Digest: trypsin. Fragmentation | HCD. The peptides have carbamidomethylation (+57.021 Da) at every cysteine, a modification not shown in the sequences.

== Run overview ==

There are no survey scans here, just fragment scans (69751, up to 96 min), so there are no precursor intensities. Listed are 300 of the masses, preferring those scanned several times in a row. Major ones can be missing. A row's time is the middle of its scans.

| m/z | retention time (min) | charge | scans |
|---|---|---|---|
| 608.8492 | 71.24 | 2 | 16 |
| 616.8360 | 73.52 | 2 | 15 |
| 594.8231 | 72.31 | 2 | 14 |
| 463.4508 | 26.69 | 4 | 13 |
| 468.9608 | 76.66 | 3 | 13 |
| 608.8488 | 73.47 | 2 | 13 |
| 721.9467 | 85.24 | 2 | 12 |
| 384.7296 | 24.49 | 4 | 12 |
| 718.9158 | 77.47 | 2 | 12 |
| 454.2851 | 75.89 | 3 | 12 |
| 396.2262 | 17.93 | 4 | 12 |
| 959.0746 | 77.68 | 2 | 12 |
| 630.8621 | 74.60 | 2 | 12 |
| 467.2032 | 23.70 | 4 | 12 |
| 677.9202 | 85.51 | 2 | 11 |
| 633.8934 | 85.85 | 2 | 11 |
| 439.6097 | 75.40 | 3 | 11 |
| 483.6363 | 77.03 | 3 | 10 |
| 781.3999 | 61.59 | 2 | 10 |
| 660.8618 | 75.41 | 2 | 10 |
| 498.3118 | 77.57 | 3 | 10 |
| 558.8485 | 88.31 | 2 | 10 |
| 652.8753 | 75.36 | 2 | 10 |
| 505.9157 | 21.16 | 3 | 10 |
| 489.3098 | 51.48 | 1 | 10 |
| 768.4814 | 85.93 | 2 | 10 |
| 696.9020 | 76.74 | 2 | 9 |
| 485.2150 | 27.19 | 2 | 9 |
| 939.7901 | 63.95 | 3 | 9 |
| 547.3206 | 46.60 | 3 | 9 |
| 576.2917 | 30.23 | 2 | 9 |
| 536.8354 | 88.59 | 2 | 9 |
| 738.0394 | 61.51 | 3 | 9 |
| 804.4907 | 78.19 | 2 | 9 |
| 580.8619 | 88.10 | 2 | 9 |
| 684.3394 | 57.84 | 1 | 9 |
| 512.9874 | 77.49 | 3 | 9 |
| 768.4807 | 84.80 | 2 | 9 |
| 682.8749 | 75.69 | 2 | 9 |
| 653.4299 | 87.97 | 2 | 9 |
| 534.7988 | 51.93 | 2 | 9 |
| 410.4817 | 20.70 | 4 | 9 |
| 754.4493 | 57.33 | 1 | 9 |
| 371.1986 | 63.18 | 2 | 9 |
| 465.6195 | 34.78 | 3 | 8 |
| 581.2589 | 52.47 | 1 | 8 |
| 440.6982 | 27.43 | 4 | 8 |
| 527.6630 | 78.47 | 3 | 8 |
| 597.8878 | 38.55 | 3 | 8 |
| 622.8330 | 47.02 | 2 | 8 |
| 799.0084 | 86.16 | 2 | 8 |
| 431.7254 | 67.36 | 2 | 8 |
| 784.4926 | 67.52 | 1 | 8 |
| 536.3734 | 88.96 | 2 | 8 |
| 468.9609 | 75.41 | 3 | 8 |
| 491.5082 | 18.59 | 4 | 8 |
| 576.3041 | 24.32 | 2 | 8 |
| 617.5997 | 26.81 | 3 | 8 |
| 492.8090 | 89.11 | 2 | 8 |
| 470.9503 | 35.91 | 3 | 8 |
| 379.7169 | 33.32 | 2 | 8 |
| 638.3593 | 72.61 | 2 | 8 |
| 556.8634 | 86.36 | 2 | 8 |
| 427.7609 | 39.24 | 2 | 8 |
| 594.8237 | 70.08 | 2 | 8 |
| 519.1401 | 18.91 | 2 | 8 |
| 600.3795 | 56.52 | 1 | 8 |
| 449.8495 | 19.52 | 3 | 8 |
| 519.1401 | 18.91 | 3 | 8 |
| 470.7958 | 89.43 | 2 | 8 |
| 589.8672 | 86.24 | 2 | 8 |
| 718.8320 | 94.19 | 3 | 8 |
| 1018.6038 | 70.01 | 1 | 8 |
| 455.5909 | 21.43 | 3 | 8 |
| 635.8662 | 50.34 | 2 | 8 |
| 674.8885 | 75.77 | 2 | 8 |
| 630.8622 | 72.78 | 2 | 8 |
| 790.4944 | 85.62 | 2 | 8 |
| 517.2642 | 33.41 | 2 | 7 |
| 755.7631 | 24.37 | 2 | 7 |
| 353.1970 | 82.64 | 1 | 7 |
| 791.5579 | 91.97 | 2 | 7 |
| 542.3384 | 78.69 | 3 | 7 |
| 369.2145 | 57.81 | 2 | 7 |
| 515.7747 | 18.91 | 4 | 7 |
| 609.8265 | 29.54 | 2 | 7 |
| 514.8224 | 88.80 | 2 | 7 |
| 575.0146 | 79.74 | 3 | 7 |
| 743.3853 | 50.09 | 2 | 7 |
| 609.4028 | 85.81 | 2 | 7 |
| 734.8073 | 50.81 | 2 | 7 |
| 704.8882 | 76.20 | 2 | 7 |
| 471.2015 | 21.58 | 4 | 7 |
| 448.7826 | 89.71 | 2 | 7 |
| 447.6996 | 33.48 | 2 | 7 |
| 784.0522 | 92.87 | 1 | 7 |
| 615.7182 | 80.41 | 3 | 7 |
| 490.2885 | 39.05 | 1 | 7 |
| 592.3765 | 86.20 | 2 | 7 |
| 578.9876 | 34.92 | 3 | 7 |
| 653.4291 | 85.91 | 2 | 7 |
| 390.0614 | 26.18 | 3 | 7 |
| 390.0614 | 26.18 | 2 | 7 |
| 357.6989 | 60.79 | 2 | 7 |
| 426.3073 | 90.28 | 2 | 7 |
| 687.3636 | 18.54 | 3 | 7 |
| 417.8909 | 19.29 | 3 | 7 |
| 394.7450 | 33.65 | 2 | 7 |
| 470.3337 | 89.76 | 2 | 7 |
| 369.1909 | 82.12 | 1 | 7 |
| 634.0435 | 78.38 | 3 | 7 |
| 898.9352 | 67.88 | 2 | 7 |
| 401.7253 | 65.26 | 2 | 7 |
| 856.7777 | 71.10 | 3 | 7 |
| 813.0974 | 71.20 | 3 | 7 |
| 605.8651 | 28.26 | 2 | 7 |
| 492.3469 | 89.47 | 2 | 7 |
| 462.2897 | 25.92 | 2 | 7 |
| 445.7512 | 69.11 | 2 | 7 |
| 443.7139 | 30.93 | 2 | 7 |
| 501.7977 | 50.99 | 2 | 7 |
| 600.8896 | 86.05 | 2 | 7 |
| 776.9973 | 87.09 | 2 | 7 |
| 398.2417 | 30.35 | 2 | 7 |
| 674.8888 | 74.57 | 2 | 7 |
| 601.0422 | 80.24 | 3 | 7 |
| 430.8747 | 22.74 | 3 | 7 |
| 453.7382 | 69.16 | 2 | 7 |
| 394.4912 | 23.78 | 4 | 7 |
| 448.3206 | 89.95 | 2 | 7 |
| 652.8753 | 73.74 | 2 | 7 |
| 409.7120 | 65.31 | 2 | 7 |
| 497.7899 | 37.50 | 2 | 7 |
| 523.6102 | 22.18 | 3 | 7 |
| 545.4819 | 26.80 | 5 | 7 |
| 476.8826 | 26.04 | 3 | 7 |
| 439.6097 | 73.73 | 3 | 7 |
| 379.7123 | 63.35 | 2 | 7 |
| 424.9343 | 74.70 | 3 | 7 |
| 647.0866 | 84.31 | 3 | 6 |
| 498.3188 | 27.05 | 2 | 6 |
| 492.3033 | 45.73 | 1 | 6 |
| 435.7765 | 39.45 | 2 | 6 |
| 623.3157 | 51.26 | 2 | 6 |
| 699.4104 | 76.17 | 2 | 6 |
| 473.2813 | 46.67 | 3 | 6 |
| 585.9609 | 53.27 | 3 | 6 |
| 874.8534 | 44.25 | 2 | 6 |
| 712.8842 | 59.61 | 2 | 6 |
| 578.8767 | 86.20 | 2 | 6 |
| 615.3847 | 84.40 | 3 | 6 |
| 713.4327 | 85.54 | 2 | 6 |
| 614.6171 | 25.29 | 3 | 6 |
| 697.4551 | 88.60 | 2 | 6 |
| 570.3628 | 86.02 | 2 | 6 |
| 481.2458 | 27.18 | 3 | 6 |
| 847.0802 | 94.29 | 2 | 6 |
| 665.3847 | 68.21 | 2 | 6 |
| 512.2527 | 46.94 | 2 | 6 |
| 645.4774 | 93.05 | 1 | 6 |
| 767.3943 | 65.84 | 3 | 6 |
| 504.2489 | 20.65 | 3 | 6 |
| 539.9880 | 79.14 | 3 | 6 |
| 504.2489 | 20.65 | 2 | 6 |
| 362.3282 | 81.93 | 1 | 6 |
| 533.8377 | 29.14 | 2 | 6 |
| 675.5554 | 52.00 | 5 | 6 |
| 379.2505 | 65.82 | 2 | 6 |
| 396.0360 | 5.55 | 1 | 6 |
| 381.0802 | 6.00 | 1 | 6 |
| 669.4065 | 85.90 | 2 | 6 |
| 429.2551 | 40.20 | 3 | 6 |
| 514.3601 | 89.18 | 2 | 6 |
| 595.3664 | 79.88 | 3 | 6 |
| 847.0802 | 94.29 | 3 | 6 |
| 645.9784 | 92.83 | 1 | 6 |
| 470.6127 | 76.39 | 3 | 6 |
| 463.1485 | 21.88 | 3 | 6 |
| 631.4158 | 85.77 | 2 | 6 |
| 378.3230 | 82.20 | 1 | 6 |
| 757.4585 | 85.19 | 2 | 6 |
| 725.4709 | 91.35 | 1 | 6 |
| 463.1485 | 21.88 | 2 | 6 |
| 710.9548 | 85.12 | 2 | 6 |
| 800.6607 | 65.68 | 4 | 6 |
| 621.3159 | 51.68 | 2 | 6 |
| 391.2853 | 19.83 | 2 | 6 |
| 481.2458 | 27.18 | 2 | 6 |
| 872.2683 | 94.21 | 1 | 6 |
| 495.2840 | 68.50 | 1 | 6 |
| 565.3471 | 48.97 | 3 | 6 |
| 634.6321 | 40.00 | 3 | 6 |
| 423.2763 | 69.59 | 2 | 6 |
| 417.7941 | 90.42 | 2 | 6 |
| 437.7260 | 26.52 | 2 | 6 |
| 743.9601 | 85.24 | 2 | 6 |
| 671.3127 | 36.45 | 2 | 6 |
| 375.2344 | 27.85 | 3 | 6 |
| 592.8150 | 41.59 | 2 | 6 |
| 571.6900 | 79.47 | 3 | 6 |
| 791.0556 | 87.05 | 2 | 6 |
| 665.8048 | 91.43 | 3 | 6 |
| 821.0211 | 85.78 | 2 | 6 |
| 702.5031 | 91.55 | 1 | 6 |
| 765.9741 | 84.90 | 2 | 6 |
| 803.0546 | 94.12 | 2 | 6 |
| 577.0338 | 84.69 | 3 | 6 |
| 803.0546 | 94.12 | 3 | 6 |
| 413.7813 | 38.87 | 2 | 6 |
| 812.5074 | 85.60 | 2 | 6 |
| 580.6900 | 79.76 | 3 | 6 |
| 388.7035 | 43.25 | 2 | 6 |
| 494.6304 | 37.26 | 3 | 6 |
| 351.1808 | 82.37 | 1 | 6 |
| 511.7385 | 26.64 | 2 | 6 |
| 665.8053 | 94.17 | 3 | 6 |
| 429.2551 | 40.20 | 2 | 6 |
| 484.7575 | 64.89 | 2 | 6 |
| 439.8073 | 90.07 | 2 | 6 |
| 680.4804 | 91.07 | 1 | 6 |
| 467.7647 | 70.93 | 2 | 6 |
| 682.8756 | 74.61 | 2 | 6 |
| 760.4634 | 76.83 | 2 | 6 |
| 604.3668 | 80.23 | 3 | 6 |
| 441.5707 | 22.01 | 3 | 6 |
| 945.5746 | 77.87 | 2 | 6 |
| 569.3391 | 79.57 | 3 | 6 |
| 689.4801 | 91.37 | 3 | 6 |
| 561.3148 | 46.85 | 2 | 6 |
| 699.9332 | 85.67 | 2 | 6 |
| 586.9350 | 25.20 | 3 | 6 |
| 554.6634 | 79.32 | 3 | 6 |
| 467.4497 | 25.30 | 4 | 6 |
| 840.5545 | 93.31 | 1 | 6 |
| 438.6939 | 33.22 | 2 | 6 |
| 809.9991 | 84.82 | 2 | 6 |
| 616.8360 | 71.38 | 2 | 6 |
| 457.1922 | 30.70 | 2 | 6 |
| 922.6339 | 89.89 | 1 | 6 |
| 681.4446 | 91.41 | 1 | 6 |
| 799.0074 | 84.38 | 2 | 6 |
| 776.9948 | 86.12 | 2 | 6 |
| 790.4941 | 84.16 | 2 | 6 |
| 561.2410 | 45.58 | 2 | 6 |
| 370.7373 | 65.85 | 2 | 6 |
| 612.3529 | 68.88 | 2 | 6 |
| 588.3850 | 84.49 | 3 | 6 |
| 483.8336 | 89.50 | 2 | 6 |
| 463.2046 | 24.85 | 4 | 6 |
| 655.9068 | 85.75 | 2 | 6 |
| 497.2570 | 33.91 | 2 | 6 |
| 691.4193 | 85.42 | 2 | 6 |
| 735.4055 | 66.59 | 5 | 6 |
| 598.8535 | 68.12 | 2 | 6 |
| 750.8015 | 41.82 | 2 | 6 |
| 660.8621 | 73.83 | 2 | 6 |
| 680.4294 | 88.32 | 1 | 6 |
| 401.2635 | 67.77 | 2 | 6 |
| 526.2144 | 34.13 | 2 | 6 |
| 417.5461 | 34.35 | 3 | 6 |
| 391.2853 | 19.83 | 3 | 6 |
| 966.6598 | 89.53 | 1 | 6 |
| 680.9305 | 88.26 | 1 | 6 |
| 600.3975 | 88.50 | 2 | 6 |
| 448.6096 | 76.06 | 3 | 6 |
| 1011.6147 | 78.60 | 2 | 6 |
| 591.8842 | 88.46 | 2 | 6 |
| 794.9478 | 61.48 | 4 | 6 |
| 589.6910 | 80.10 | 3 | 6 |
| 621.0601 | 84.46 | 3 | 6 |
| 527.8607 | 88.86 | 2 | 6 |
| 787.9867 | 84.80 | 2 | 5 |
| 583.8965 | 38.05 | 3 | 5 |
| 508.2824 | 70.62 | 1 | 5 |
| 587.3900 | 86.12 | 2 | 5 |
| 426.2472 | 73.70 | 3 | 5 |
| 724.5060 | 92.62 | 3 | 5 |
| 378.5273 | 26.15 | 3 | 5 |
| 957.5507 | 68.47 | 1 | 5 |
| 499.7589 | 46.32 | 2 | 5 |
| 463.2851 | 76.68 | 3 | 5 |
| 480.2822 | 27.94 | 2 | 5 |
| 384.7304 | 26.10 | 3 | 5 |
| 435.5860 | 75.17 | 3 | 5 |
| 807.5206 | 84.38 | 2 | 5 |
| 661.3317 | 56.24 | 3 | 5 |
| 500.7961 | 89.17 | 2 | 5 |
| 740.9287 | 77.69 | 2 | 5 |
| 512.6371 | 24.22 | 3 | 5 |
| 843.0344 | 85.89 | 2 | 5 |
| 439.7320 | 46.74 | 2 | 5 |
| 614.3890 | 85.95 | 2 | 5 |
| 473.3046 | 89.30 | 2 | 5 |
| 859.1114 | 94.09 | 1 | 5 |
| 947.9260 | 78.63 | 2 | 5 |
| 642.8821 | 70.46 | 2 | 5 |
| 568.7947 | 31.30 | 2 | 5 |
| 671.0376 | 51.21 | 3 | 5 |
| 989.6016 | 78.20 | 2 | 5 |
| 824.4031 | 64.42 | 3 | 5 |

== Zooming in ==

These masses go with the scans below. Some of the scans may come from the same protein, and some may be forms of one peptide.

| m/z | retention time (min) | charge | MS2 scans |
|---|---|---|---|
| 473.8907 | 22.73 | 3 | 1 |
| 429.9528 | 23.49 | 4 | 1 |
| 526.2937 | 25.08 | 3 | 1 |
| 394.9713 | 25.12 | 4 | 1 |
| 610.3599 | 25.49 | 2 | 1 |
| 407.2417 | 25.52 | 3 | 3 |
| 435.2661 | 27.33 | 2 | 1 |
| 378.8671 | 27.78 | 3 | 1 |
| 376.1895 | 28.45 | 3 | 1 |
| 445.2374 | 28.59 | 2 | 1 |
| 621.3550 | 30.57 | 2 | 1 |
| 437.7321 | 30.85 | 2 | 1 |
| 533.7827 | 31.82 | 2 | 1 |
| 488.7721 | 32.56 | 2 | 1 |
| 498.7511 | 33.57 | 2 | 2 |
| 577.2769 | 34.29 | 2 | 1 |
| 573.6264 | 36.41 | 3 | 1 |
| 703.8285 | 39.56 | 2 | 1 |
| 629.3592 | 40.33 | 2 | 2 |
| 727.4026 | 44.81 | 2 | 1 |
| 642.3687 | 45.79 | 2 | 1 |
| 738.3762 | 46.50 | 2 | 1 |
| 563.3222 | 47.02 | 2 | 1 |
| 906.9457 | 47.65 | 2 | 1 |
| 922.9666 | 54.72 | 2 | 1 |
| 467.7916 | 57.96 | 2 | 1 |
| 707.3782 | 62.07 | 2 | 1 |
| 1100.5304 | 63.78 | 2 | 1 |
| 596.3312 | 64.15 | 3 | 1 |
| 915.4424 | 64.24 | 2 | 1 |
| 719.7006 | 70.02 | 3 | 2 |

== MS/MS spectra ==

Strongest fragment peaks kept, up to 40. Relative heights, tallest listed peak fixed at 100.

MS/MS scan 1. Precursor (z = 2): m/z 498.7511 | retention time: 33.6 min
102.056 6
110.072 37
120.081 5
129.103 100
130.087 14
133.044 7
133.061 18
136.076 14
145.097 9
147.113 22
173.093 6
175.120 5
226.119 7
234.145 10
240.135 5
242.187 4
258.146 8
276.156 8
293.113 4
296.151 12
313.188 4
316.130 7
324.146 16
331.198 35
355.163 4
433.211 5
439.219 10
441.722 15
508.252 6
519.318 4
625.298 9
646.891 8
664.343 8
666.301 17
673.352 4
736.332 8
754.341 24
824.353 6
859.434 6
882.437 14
Best candidate: HWNIDPSK - 99%
Peaks accounted for: y1 147.113; y2 234.145; y3 331.198; y6 673.352; y7 859.434; b2 324.146; b5 666.301; y1-H2O 129.103; y1-NH3 130.087; y3-H2O 313.188; a2 296.151; imm. H 110.072

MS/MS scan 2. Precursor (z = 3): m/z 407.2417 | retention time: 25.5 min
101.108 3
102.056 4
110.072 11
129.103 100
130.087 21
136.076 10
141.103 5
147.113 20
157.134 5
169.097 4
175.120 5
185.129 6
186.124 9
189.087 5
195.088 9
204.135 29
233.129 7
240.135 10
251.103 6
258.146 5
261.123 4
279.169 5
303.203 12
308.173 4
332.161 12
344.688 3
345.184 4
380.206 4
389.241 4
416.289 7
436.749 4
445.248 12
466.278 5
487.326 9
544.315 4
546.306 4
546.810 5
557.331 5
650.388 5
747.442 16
Best candidate: KSEKPYALVGK - 98%
Peaks accounted for: y1 147.113; y2 204.135; y3 303.203; y4 416.289; y5 487.326; y6 650.388; y7 747.442; y10++ 546.306; y1-H2O 129.103; y1-NH3 130.087; y2-H2O 186.124; a1 101.108; internal PYA 332.161; internal PYAL 445.248; internal PYALV 544.315; imm. E 102.056; imm. Y 136.076; y10++ M+1 546.810

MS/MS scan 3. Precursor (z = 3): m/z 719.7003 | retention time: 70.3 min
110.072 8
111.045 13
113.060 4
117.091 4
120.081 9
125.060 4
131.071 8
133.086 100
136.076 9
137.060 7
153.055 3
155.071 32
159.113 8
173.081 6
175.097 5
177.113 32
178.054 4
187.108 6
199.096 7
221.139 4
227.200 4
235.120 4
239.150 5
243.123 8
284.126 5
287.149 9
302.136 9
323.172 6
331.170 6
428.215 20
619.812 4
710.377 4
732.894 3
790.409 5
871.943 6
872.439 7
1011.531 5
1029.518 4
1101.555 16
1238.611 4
Best candidate: VSDLYDLIHPNAS[Formyl]DTLTVR - 20%; else VSDLYDLIHPNASDTLT[Formyl]VR - 10%; else VSDLYDLIHPNASDT[Formyl]LTVR - 10%; else none of these - 60%
Peaks accounted for under the best match: y10 1101.555; y11 1238.611; y11++ 619.812; y13++ 732.894; y14++ 790.409; y15++ 871.943; y18++ 1029.518; b2 187.108; b3 302.136; b3-H2O 284.126; a2 159.113; imm. H 110.072; imm. Y 136.076; y15++ M+1 872.439

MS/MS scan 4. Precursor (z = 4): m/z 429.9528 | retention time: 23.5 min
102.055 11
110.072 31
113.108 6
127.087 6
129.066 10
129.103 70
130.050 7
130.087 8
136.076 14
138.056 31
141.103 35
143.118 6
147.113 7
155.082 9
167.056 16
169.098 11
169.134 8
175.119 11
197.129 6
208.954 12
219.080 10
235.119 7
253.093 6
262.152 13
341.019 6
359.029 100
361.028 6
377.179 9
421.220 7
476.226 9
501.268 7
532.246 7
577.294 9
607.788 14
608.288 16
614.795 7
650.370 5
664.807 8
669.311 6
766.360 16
Best candidate: no confident match

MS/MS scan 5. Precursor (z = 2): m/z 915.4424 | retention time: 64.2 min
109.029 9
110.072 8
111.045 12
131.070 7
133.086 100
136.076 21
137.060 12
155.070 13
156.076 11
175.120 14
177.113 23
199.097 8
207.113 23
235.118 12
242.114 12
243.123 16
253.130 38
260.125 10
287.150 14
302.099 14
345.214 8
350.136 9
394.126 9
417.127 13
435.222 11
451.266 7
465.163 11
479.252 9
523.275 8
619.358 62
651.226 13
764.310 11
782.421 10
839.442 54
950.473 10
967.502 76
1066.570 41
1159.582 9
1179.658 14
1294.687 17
Best candidate: AYDDADLVQGYPAYIR - 99%
Peaks accounted for: y1 175.120; y3 451.266; y5 619.358; y6 782.421; y7 839.442; y8 967.502; y9 1066.570; y10 1179.658; y11 1294.687; b3 350.136; b4 465.163; b6 651.226; b7 764.310; y8-NH3 950.473; a2 207.113; internal DDA 302.099; internal YDD 394.126; internal DDAD 417.127; imm. Y 136.076

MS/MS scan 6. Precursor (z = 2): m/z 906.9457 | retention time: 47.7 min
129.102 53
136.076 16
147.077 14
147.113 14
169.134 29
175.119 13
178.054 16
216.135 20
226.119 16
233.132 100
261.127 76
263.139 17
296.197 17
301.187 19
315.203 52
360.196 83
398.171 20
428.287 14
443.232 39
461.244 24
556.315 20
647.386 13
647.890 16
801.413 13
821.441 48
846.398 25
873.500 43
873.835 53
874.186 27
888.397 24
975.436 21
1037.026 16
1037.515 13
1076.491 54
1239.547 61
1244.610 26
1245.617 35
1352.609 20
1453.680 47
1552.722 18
Best candidate: M[Oxidation]IVTLYTESQNSDPAK - 99%
Peaks accounted for: y1 147.113; y3 315.203; y8 846.398; y9 975.436; y10 1076.491; y11 1239.547; y13 1453.680; b2 261.127; b3 360.196; b4 461.244; y1-H2O 129.102; b3-CH4SO 296.197; b4-H2O 443.232; b5-H2O 556.315; a2 233.132; imm. Y 136.076

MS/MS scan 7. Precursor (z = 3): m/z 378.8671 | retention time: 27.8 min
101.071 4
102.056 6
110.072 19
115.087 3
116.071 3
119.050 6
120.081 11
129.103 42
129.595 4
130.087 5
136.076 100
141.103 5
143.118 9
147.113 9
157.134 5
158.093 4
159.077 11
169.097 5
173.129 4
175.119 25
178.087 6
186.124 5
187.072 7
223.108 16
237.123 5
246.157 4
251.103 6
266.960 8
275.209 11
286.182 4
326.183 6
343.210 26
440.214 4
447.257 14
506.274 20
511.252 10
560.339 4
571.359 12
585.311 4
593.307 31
Best candidate: M[Oxidation]GLGEAIGDKK - 75%; else none of these - 25%
Peaks accounted for: y1 147.113; y2 275.209; y4 447.257; y5 560.339; y1-H2O 129.103; y1-NH3 130.087; y2-NH3++ 129.595; b5-CH4SO 440.214; b6-CH4SO 511.252; imm. E 102.056

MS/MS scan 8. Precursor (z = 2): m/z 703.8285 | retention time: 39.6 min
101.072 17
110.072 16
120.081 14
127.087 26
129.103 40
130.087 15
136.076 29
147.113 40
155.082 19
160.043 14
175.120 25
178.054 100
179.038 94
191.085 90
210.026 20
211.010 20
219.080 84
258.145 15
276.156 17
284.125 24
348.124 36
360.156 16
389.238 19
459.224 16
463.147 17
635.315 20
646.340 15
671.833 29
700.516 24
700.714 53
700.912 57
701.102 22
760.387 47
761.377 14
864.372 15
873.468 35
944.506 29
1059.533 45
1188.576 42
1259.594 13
Best candidate: M[Oxidation]AEDALNEQLEK - 99%
Peaks accounted for: y1 147.113; y2 276.156; y3 389.238; y5 646.340; y6 760.387; y7 873.468; y8 944.506; y9 1059.533; y10 1188.576; b2 219.080; b3 348.124; b4 463.147; y1-H2O 129.103; y1-NH3 130.087; y2-H2O 258.145; b2-CH4SO 155.082; b3-CH4SO 284.125; a2 191.085; precursor-CH4SO++ 671.833; imm. Q 101.072

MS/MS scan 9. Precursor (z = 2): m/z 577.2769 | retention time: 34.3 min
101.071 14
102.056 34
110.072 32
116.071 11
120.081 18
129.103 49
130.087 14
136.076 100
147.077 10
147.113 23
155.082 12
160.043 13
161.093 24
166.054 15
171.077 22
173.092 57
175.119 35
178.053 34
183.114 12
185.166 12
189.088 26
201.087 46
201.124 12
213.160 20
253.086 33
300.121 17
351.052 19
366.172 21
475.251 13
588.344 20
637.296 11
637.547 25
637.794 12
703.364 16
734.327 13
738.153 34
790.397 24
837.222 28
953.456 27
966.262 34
Best candidate: AEYSDLAQEK - 99%
Peaks accounted for: y1 147.113; y4 475.251; y6 703.364; y7 790.397; y8 953.456; b2 201.087; y1-H2O 129.103; y1-NH3 130.087; a2 173.092; imm. Q 101.071; imm. E 102.056; imm. Y 136.076

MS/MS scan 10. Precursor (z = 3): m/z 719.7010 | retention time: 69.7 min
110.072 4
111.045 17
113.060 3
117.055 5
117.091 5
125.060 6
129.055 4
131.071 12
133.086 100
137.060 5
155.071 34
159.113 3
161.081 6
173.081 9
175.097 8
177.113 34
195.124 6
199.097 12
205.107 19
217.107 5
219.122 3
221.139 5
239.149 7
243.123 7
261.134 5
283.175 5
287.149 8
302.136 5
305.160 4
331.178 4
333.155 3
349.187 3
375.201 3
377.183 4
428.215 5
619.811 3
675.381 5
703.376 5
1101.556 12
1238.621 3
Best candidate: VSDLYDLIHPNAS[Formyl]DTLTVR - 20%; else VSDLYDLIHPNASDTLT[Formyl]VR - 10%; else VSDLYDLIHPNASDT[Formyl]LTVR - 10%; else none of these - 60%
Peaks accounted for under the best match: y10 1101.556; y11 1238.621; y11++ 619.811; b3 302.136; a2 159.113; imm. H 110.072

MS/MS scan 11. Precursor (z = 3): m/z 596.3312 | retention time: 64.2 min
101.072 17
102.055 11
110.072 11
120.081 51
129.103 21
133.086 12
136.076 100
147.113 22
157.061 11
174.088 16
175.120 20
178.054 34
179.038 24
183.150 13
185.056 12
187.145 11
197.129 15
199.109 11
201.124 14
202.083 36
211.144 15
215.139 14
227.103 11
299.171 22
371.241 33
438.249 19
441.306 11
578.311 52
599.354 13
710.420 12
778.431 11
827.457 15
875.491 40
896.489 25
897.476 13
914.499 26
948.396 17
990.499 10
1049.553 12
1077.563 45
Best candidate: KLVET[Formyl]LDSYIPEPVR - 25%; else none of these - 75%
Peaks accounted for: y1 175.120; y3 371.241; y5++ 299.171; y6 710.420; b5 599.354; b7 827.457; b8 914.499; b9 1077.563; b8-H2O 896.489; b8-NH3 897.476; a9 1049.553; imm. E 102.055; imm. Y 136.076

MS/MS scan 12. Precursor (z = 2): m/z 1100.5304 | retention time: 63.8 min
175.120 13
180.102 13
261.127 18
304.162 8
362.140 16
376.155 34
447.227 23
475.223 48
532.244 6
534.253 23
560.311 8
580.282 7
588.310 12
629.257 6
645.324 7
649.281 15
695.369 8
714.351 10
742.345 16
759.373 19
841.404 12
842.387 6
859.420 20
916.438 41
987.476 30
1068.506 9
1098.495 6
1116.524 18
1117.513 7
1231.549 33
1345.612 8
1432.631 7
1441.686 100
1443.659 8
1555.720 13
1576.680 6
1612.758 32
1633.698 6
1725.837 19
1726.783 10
Best candidate: IM[Oxidation]DVLGNPIDEAGPIDTEER - 99%
Peaks accounted for: y1 175.120; y2 304.162; y4 534.253; y5 649.281; y7 859.420; y8 916.438; y9 987.476; y10 1116.524; y11 1231.549; y13 1441.686; y14 1555.720; y15 1612.758; y16 1725.837; b2 261.127; b3 376.155; b4 475.223; b5 588.310; b6 645.324; b7 759.373; y7-H2O 841.404; y7-NH3 842.387; b7-NH3 742.345; a4 447.227; a5 560.311; internal M[Oxidation]DV 362.140

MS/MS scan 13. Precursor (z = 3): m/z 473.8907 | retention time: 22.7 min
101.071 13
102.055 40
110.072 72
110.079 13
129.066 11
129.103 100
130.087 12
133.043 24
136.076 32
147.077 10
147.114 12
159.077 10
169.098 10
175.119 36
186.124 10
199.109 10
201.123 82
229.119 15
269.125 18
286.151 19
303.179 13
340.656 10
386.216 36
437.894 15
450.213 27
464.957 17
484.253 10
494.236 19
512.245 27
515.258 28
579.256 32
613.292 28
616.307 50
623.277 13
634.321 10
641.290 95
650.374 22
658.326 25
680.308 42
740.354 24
Best candidate: ERPEEVTEM[Oxidation]QR - 99%
Peaks accounted for: y1 175.119; y2 303.179; y3 450.213; y4 579.256; y5 680.308; y5++ 340.656; b2 286.151; b4 512.245; b5 641.290; b6 740.354; b10++ 623.277; y3-CH4SO 386.216; y4-CH4SO 515.258; y5-CH4SO 616.307; b2-NH3 269.125; b4-H2O 494.236; a1 102.055; a4 484.253; a5 613.292; imm. Q 101.071

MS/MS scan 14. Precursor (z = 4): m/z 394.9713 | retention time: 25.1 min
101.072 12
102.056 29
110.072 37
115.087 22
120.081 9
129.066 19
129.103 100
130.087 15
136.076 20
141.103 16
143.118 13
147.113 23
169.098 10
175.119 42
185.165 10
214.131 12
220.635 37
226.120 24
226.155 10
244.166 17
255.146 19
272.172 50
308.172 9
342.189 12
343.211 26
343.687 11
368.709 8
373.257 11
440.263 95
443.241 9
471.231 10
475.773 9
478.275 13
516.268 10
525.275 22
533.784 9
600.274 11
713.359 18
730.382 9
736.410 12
Best candidate: GRQEELKPQAPAPR - 99%
Peaks accounted for: y1 175.119; y2 272.172; y3 343.211; y4 440.263; y4++ 220.635; y7 736.410; y7++ 368.709; b2 214.131; b3 342.189; b4 471.231; b5 600.274; b6 713.359; b9++ 533.784; y2-NH3 255.146; b9-NH3++ 525.275; internal AP-CO 141.103; internal AP 169.098; internal PQ 226.120; internal KP 226.155; imm. Q 101.072; imm. E 102.056

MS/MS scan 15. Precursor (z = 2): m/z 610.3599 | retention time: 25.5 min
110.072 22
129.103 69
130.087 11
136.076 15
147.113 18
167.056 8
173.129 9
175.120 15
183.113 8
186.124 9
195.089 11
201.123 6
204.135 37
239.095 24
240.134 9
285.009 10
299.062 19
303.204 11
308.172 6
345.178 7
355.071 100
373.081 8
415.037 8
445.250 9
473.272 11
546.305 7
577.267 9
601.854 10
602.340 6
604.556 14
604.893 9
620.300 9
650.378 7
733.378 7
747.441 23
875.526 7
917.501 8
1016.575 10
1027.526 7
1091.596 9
Same neutral mass as scan 2, in a different charge state and at about the same time. Shared peaks include scan 2's y1, y2, y3, y6, y7 and y10++.
Best candidate: KSEKPYALVGK - 99%
Peaks accounted for: y1 147.113; y2 204.135; y3 303.204; y6 650.378; y7 747.441; y8 875.526; y10 1091.596; y10++ 546.305; b3 345.178; b4 473.272; b6 733.378; b8 917.501; b9 1016.575; y1-H2O 129.103; y1-NH3 130.087; y2-H2O 186.124; precursor-NH3++ 601.854; imm. Y 136.076

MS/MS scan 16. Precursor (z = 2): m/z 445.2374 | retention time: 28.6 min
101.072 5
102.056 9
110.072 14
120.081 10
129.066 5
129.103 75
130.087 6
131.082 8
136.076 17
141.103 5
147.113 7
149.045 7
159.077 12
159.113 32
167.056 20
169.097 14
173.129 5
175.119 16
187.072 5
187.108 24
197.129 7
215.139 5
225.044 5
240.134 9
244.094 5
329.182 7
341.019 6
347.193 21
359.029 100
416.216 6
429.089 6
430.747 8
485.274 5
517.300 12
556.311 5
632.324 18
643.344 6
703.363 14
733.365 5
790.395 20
Best candidate: VSADGLKAE - 99%
Peaks accounted for: y3 347.193; y5 517.300; y6 632.324; y7 703.363; y8 790.395; b2 187.108; y3-H2O 329.182; b2-H2O 169.097; b3-H2O 240.134; a2 159.113; internal ADG 244.094; imm. E 102.056

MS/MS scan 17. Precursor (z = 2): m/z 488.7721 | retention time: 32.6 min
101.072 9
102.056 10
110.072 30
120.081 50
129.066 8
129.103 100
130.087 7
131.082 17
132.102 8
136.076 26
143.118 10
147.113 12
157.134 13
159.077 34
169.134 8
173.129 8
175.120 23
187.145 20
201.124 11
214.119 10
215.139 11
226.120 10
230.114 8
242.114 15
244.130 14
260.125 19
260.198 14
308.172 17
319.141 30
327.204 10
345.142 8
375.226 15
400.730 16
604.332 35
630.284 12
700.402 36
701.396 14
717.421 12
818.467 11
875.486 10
Best candidate: TGTLTQDKI - 99%
Peaks accounted for: y1 132.102; y2 260.198; y3 375.226; y5 604.332; y6 717.421; y7 818.467; y8 875.486; b2 159.077; b3 260.125; y7-H2O++ 400.730; b3-H2O 242.114; a2 131.082; internal TQD 345.142; imm. Q 101.072

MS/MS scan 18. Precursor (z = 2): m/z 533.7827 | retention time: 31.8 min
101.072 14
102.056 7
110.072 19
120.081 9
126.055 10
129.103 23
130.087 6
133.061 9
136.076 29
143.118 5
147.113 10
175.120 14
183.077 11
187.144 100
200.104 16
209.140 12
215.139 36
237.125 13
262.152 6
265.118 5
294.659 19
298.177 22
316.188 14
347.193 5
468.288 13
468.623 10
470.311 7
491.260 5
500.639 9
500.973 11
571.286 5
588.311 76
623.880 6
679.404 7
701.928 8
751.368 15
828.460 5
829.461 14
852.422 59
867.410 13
Best candidate: TITYPASTGR - 99%
Peaks accounted for: y1 175.120; y5 491.260; y6 588.311; y6++ 294.659; y7 751.368; y8 852.422; b2 215.139; b3 316.188; y5-H2O++ 237.125; y6-NH3 571.286; b3-H2O 298.177; a2 187.144; internal TY 265.118; imm. Y 136.076

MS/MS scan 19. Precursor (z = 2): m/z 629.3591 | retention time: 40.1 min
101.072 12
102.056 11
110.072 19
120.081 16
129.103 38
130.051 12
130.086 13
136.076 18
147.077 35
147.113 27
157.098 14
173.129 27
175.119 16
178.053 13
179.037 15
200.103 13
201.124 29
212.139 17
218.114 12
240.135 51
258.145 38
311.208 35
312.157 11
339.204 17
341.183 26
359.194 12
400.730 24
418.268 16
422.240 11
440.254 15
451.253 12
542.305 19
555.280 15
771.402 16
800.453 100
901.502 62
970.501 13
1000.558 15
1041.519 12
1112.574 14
Best candidate: VGTVTPDVATAVK - 99%
Peaks accounted for: y1 147.113; y4 418.268; y8 800.453; y8++ 400.730; y9 901.502; y9++ 451.253; b2 157.098; b3 258.145; y1-NH3 130.086; y11-H2O++ 542.305; b3-H2O 240.135; b4-H2O 339.204; b5-H2O 440.254; a2 129.103; internal TV-CO 173.129; internal TV 201.124; internal PDV 312.157; internal GTVT 359.194; internal PDVATA 555.280

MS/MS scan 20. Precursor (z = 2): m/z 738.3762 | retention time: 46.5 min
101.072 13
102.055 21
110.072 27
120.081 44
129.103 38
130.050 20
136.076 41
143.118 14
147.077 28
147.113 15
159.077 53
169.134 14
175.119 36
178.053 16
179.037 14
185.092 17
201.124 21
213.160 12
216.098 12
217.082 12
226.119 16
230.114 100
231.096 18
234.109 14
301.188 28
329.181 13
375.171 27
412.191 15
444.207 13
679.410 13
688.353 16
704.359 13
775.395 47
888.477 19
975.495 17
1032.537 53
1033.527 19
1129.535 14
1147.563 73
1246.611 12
Best candidate: TGAVDGSLSEEAALR - 99%
Peaks accounted for: y1 175.119; y6 688.353; y7 775.395; y8 888.477; y9 975.495; y10 1032.537; y11 1147.563; y12 1246.611; b2 159.077; b3 230.114; b4 329.181; b5 444.207; y11-H2O 1129.535; a4 301.188; internal SL 201.124; internal SE 217.082; imm. E 102.055

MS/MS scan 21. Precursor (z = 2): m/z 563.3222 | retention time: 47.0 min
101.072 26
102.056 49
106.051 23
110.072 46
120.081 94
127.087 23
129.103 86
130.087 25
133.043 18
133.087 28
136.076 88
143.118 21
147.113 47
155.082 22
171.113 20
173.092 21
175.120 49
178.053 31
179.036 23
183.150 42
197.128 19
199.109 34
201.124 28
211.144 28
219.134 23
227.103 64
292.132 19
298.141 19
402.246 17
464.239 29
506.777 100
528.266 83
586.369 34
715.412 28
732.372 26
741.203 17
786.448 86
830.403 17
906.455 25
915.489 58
Best candidate: LPEAEAIINR - 99%
Peaks accounted for: y1 175.120; y3 402.246; y5 586.369; y6 715.412; y7 786.448; y8 915.489; y9++ 506.777; b2 211.144; a2 183.150; internal PEA 298.141; imm. E 102.056

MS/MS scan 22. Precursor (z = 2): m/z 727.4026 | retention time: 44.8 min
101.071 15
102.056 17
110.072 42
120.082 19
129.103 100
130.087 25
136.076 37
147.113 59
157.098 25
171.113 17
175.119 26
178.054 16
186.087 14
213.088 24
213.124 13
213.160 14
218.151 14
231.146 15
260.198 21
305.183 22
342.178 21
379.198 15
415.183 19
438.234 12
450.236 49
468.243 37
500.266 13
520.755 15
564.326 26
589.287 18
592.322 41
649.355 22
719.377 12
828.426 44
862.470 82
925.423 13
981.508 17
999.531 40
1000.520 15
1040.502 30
Best candidate: GVGQIHPIFAESAK - 90%
Peaks accounted for: y1 147.113; y2 218.151; y3 305.183; y8 862.470; y9 999.531; y9++ 500.266; y12++ 649.355; b2 157.098; b4 342.178; b6 592.322; y1-NH3 130.087; b5-NH3 438.234; a2 129.103; a6 564.326; internal GQ 186.087; imm. Q 101.071; imm. E 102.056; imm. H 110.072; imm. F 120.082

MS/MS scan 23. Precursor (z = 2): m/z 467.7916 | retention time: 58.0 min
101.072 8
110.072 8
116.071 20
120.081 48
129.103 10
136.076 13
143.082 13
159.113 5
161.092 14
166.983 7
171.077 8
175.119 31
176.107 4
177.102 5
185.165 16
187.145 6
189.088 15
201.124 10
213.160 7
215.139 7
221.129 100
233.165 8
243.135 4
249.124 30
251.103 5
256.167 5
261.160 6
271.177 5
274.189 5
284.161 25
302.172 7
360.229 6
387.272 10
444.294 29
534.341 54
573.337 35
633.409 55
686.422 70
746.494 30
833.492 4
Best candidate: STIVFLVR - 99%
Peaks accounted for: y1 175.119; y2 274.189; y3 387.272; y4 534.341; y5 633.409; y6 746.494; b2 189.088; b3 302.172; b2-H2O 171.077; b3-H2O 284.161; a2 161.092; internal IV-CO 185.165; internal TI-CO 187.145; internal IV 213.160; internal TI 215.139; internal FL-CO 233.165; internal FL 261.160; internal IVF 360.229; imm. F 120.081

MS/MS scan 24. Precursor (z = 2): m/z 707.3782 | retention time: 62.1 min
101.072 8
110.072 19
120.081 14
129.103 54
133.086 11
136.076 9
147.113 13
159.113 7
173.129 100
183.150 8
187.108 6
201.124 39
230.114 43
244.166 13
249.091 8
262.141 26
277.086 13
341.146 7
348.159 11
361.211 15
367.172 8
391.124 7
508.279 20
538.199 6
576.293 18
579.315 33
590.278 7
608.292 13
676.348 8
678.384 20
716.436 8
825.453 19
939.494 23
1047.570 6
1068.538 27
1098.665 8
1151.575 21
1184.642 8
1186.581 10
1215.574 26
Best candidate: KVSDLYDLIHPN - 65%; else none of these - 35%
Peaks accounted for: y2 230.114; y3 367.172; y10 1186.581; b9 1047.570; b10 1184.642; imm. H 110.072; imm. Y 136.076

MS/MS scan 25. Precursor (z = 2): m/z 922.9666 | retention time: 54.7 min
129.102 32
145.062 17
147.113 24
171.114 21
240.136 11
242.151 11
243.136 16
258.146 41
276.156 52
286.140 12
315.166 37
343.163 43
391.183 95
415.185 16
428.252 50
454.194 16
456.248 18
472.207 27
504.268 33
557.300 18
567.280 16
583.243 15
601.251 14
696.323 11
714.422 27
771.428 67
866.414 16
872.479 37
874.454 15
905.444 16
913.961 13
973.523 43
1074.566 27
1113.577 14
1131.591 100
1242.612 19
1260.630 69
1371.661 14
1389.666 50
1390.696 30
Best candidate: IGN[Deamidated]GLEEGTTTGPLIDEK - 99%
Peaks accounted for: y1 147.113; y2 276.156; y3 391.183; y4 504.268; y7 771.428; y8 872.479; y9 973.523; y10 1074.566; y11 1131.591; y12 1260.630; y13 1389.666; y17++ 866.414; b2 171.114; b3 286.140; b4 343.163; b5 456.248; y1-H2O 129.102; y11-H2O 1113.577; y11-H2O++ 557.300; y12-H2O 1242.612; y13-H2O 1371.661; b6-H2O 567.280; b7-H2O 696.323; a3 258.146; a4 315.166; a5 428.252; precursor-H2O++ 913.961; internal LE 243.136; internal N[Deamidated]GLE 415.185

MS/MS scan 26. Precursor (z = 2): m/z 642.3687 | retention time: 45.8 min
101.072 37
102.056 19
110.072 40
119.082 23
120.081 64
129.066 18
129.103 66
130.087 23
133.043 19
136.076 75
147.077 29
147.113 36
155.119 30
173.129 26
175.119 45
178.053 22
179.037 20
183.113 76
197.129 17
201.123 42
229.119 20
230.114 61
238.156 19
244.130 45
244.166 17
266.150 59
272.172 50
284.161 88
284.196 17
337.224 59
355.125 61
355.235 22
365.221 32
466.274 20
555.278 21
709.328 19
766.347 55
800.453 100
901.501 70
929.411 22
Best candidate: [Delta:H(2)C(2)]-VGTVTPDVATAVK - 35%; else none of these - 65%
Peaks accounted for: y1 147.113; y8 800.453; y9 901.501; b2 183.113; b3 284.161; y1-H2O 129.103; y1-NH3 130.087; b3-H2O 266.150; b4-H2O 365.221; a2 155.119; internal ATA 244.130; internal PDVATA 555.278

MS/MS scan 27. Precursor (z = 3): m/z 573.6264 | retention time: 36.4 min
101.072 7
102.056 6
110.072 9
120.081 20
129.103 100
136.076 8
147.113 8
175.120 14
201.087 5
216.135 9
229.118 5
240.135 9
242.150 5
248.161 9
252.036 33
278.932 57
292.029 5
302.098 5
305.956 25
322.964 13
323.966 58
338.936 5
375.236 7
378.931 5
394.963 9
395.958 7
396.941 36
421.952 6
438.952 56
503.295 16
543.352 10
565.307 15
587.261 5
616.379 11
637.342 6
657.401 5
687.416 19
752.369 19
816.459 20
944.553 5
Best candidate: SKDDAEEKEAIQS[Formyl]LK - 40%; else none of these - 60%
Peaks accounted for: y1 147.113; y4 503.295; y5 616.379; y6 687.416; y7 816.459; y8 944.553; y11++ 637.342; y13++ 752.369; b2 216.135; y1-H2O 129.103; imm. Q 101.072; imm. E 102.056

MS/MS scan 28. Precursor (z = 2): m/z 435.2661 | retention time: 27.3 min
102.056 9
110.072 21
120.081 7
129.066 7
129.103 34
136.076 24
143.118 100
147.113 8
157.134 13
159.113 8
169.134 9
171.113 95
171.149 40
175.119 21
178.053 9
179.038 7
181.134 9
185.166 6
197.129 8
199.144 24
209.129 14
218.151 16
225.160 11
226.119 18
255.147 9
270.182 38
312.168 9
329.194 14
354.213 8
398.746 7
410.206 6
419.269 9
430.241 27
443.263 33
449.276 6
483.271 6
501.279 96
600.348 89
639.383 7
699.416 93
Best candidate: AVVVATGPR - 99%
Peaks accounted for: y1 175.119; y3 329.194; y4 430.241; y5 501.279; y6 600.348; y7 699.416; b2 171.113; b3 270.182; y2-NH3 255.147; y3-NH3 312.168; y5-H2O 483.271; a2 143.118; internal VV-CO 171.149; internal VV 199.144

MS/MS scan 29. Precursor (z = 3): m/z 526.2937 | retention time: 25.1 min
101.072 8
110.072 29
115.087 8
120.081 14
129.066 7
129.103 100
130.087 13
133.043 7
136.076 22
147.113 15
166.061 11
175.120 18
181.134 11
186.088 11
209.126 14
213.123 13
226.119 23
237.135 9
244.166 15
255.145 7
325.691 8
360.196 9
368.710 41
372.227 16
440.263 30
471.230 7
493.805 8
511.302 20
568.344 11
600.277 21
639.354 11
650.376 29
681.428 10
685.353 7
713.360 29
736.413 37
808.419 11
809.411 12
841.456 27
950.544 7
The same neutral mass as scan 14, in a different charge state and at about the same time. The peaks in common include scan 14's b4, b5, b6, y1, y4, y7 and y7++.
Best candidate: GRQEELKPQAPAPR - 99%
Peaks accounted for: y1 175.120; y4 440.263; y5 511.302; y6 639.354; y7 736.413; y7++ 368.710; b4 471.230; b5 600.277; b6 713.360; b7 841.456; y2-NH3 255.145; y7-NH3++ 360.196; imm. Q 101.072

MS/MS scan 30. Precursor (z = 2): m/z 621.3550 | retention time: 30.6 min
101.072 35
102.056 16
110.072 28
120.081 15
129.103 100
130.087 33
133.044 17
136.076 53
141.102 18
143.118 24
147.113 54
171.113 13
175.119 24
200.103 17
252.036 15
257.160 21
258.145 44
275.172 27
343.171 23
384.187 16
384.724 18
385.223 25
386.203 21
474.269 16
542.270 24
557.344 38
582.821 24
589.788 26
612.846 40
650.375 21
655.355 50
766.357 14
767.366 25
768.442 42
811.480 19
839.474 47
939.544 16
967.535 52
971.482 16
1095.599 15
Best candidate: RADAGAILAQQK - 99%
Peaks accounted for: y1 147.113; y2 275.172; y4 474.269; b3 343.171; b6 542.270; b7 655.355; b8 768.442; b8++ 384.724; b9 839.474; b10 967.535; b11 1095.599; y1-H2O 129.103; y1-NH3 130.087; y2-H2O 257.160; y2-NH3 258.145; y3-H2O 385.223; y3-NH3 386.203; y8-NH3 811.480; a10 939.544; precursor-NH3++ 612.846; internal AQ 200.103; imm. Q 101.072

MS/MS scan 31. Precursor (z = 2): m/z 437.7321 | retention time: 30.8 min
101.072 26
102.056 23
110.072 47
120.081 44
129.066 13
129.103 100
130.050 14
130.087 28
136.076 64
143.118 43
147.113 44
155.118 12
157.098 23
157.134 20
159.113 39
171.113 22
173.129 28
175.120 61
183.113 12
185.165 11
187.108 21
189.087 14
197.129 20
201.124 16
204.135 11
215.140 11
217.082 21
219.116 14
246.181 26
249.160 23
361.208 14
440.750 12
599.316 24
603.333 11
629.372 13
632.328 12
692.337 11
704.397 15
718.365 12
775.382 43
Best candidate: VGDEIDVK - 99%
Peaks accounted for: y1 147.113; y2 246.181; y3 361.208; y5 603.333; y6 718.365; y7 775.382; b2 157.098; y1-NH3 130.087; a2 129.103; imm. E 102.056

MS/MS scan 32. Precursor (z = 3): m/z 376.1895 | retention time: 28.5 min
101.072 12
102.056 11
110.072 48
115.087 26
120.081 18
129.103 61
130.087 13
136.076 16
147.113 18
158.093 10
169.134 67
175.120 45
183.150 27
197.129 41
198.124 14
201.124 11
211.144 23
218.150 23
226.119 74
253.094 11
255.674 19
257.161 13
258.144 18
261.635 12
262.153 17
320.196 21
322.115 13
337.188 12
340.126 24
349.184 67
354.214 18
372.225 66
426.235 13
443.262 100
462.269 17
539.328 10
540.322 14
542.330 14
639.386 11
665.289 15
Best candidate: SDHPIDISSR - 99%
Peaks accounted for: y1 175.120; y2 262.153; y3 349.184; y4 462.269; b3 340.126; b6 665.289; y1-NH3 158.093; b3-H2O 322.115; imm. H 110.072

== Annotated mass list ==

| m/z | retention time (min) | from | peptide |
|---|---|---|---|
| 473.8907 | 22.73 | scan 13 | ERPEEVTEM[Oxidation]QR |
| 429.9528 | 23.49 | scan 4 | unknown |
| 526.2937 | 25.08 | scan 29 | GRQEELKPQAPAPR |
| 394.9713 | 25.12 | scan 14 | GRQEELKPQAPAPR |
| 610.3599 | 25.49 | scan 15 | KSEKPYALVGK |
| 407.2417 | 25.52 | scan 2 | KSEKPYALVGK |
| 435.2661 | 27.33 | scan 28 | AVVVATGPR |
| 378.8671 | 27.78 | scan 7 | M[Oxidation]GLGEAIGDKK (uncertain) |
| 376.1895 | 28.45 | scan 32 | SDHPIDISSR |
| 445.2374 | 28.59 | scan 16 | VSADGLKAE |
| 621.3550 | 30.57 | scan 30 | RADAGAILAQQK |
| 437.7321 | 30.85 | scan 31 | VGDEIDVK |
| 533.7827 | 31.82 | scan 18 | TITYPASTGR |
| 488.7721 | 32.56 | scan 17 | TGTLTQDKI |
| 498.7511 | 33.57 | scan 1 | HWNIDPSK |
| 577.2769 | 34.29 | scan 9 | AEYSDLAQEK |
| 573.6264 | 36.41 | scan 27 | SKDDAEEKEAIQS[Formyl]LK (only a guess) |
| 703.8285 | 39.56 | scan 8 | M[Oxidation]AEDALNEQLEK |
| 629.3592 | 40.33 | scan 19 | VGTVTPDVATAVK |
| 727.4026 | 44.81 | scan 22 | GVGQIHPIFAESAK |
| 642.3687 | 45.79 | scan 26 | [Delta:H(2)C(2)]-VGTVTPDVATAVK (only a guess) |
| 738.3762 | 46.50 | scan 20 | TGAVDGSLSEEAALR |
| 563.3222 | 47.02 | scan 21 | LPEAEAIINR |
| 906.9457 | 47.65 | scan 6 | M[Oxidation]IVTLYTESQNSDPAK |
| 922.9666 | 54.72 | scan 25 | IGN[Deamidated]GLEEGTTTGPLIDEK |
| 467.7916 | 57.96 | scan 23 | STIVFLVR |
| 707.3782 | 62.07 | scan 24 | KVSDLYDLIHPN (uncertain) |
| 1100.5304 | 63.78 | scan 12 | IM[Oxidation]DVLGNPIDEAGPIDTEER |
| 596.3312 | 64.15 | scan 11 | KLVET[Formyl]LDSYIPEPVR (only a guess) |
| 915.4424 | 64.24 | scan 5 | AYDDADLVQGYPAYIR |
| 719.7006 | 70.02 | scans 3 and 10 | VSDLYDLIHPNAS[Formyl]DTLTVR (only a guess) |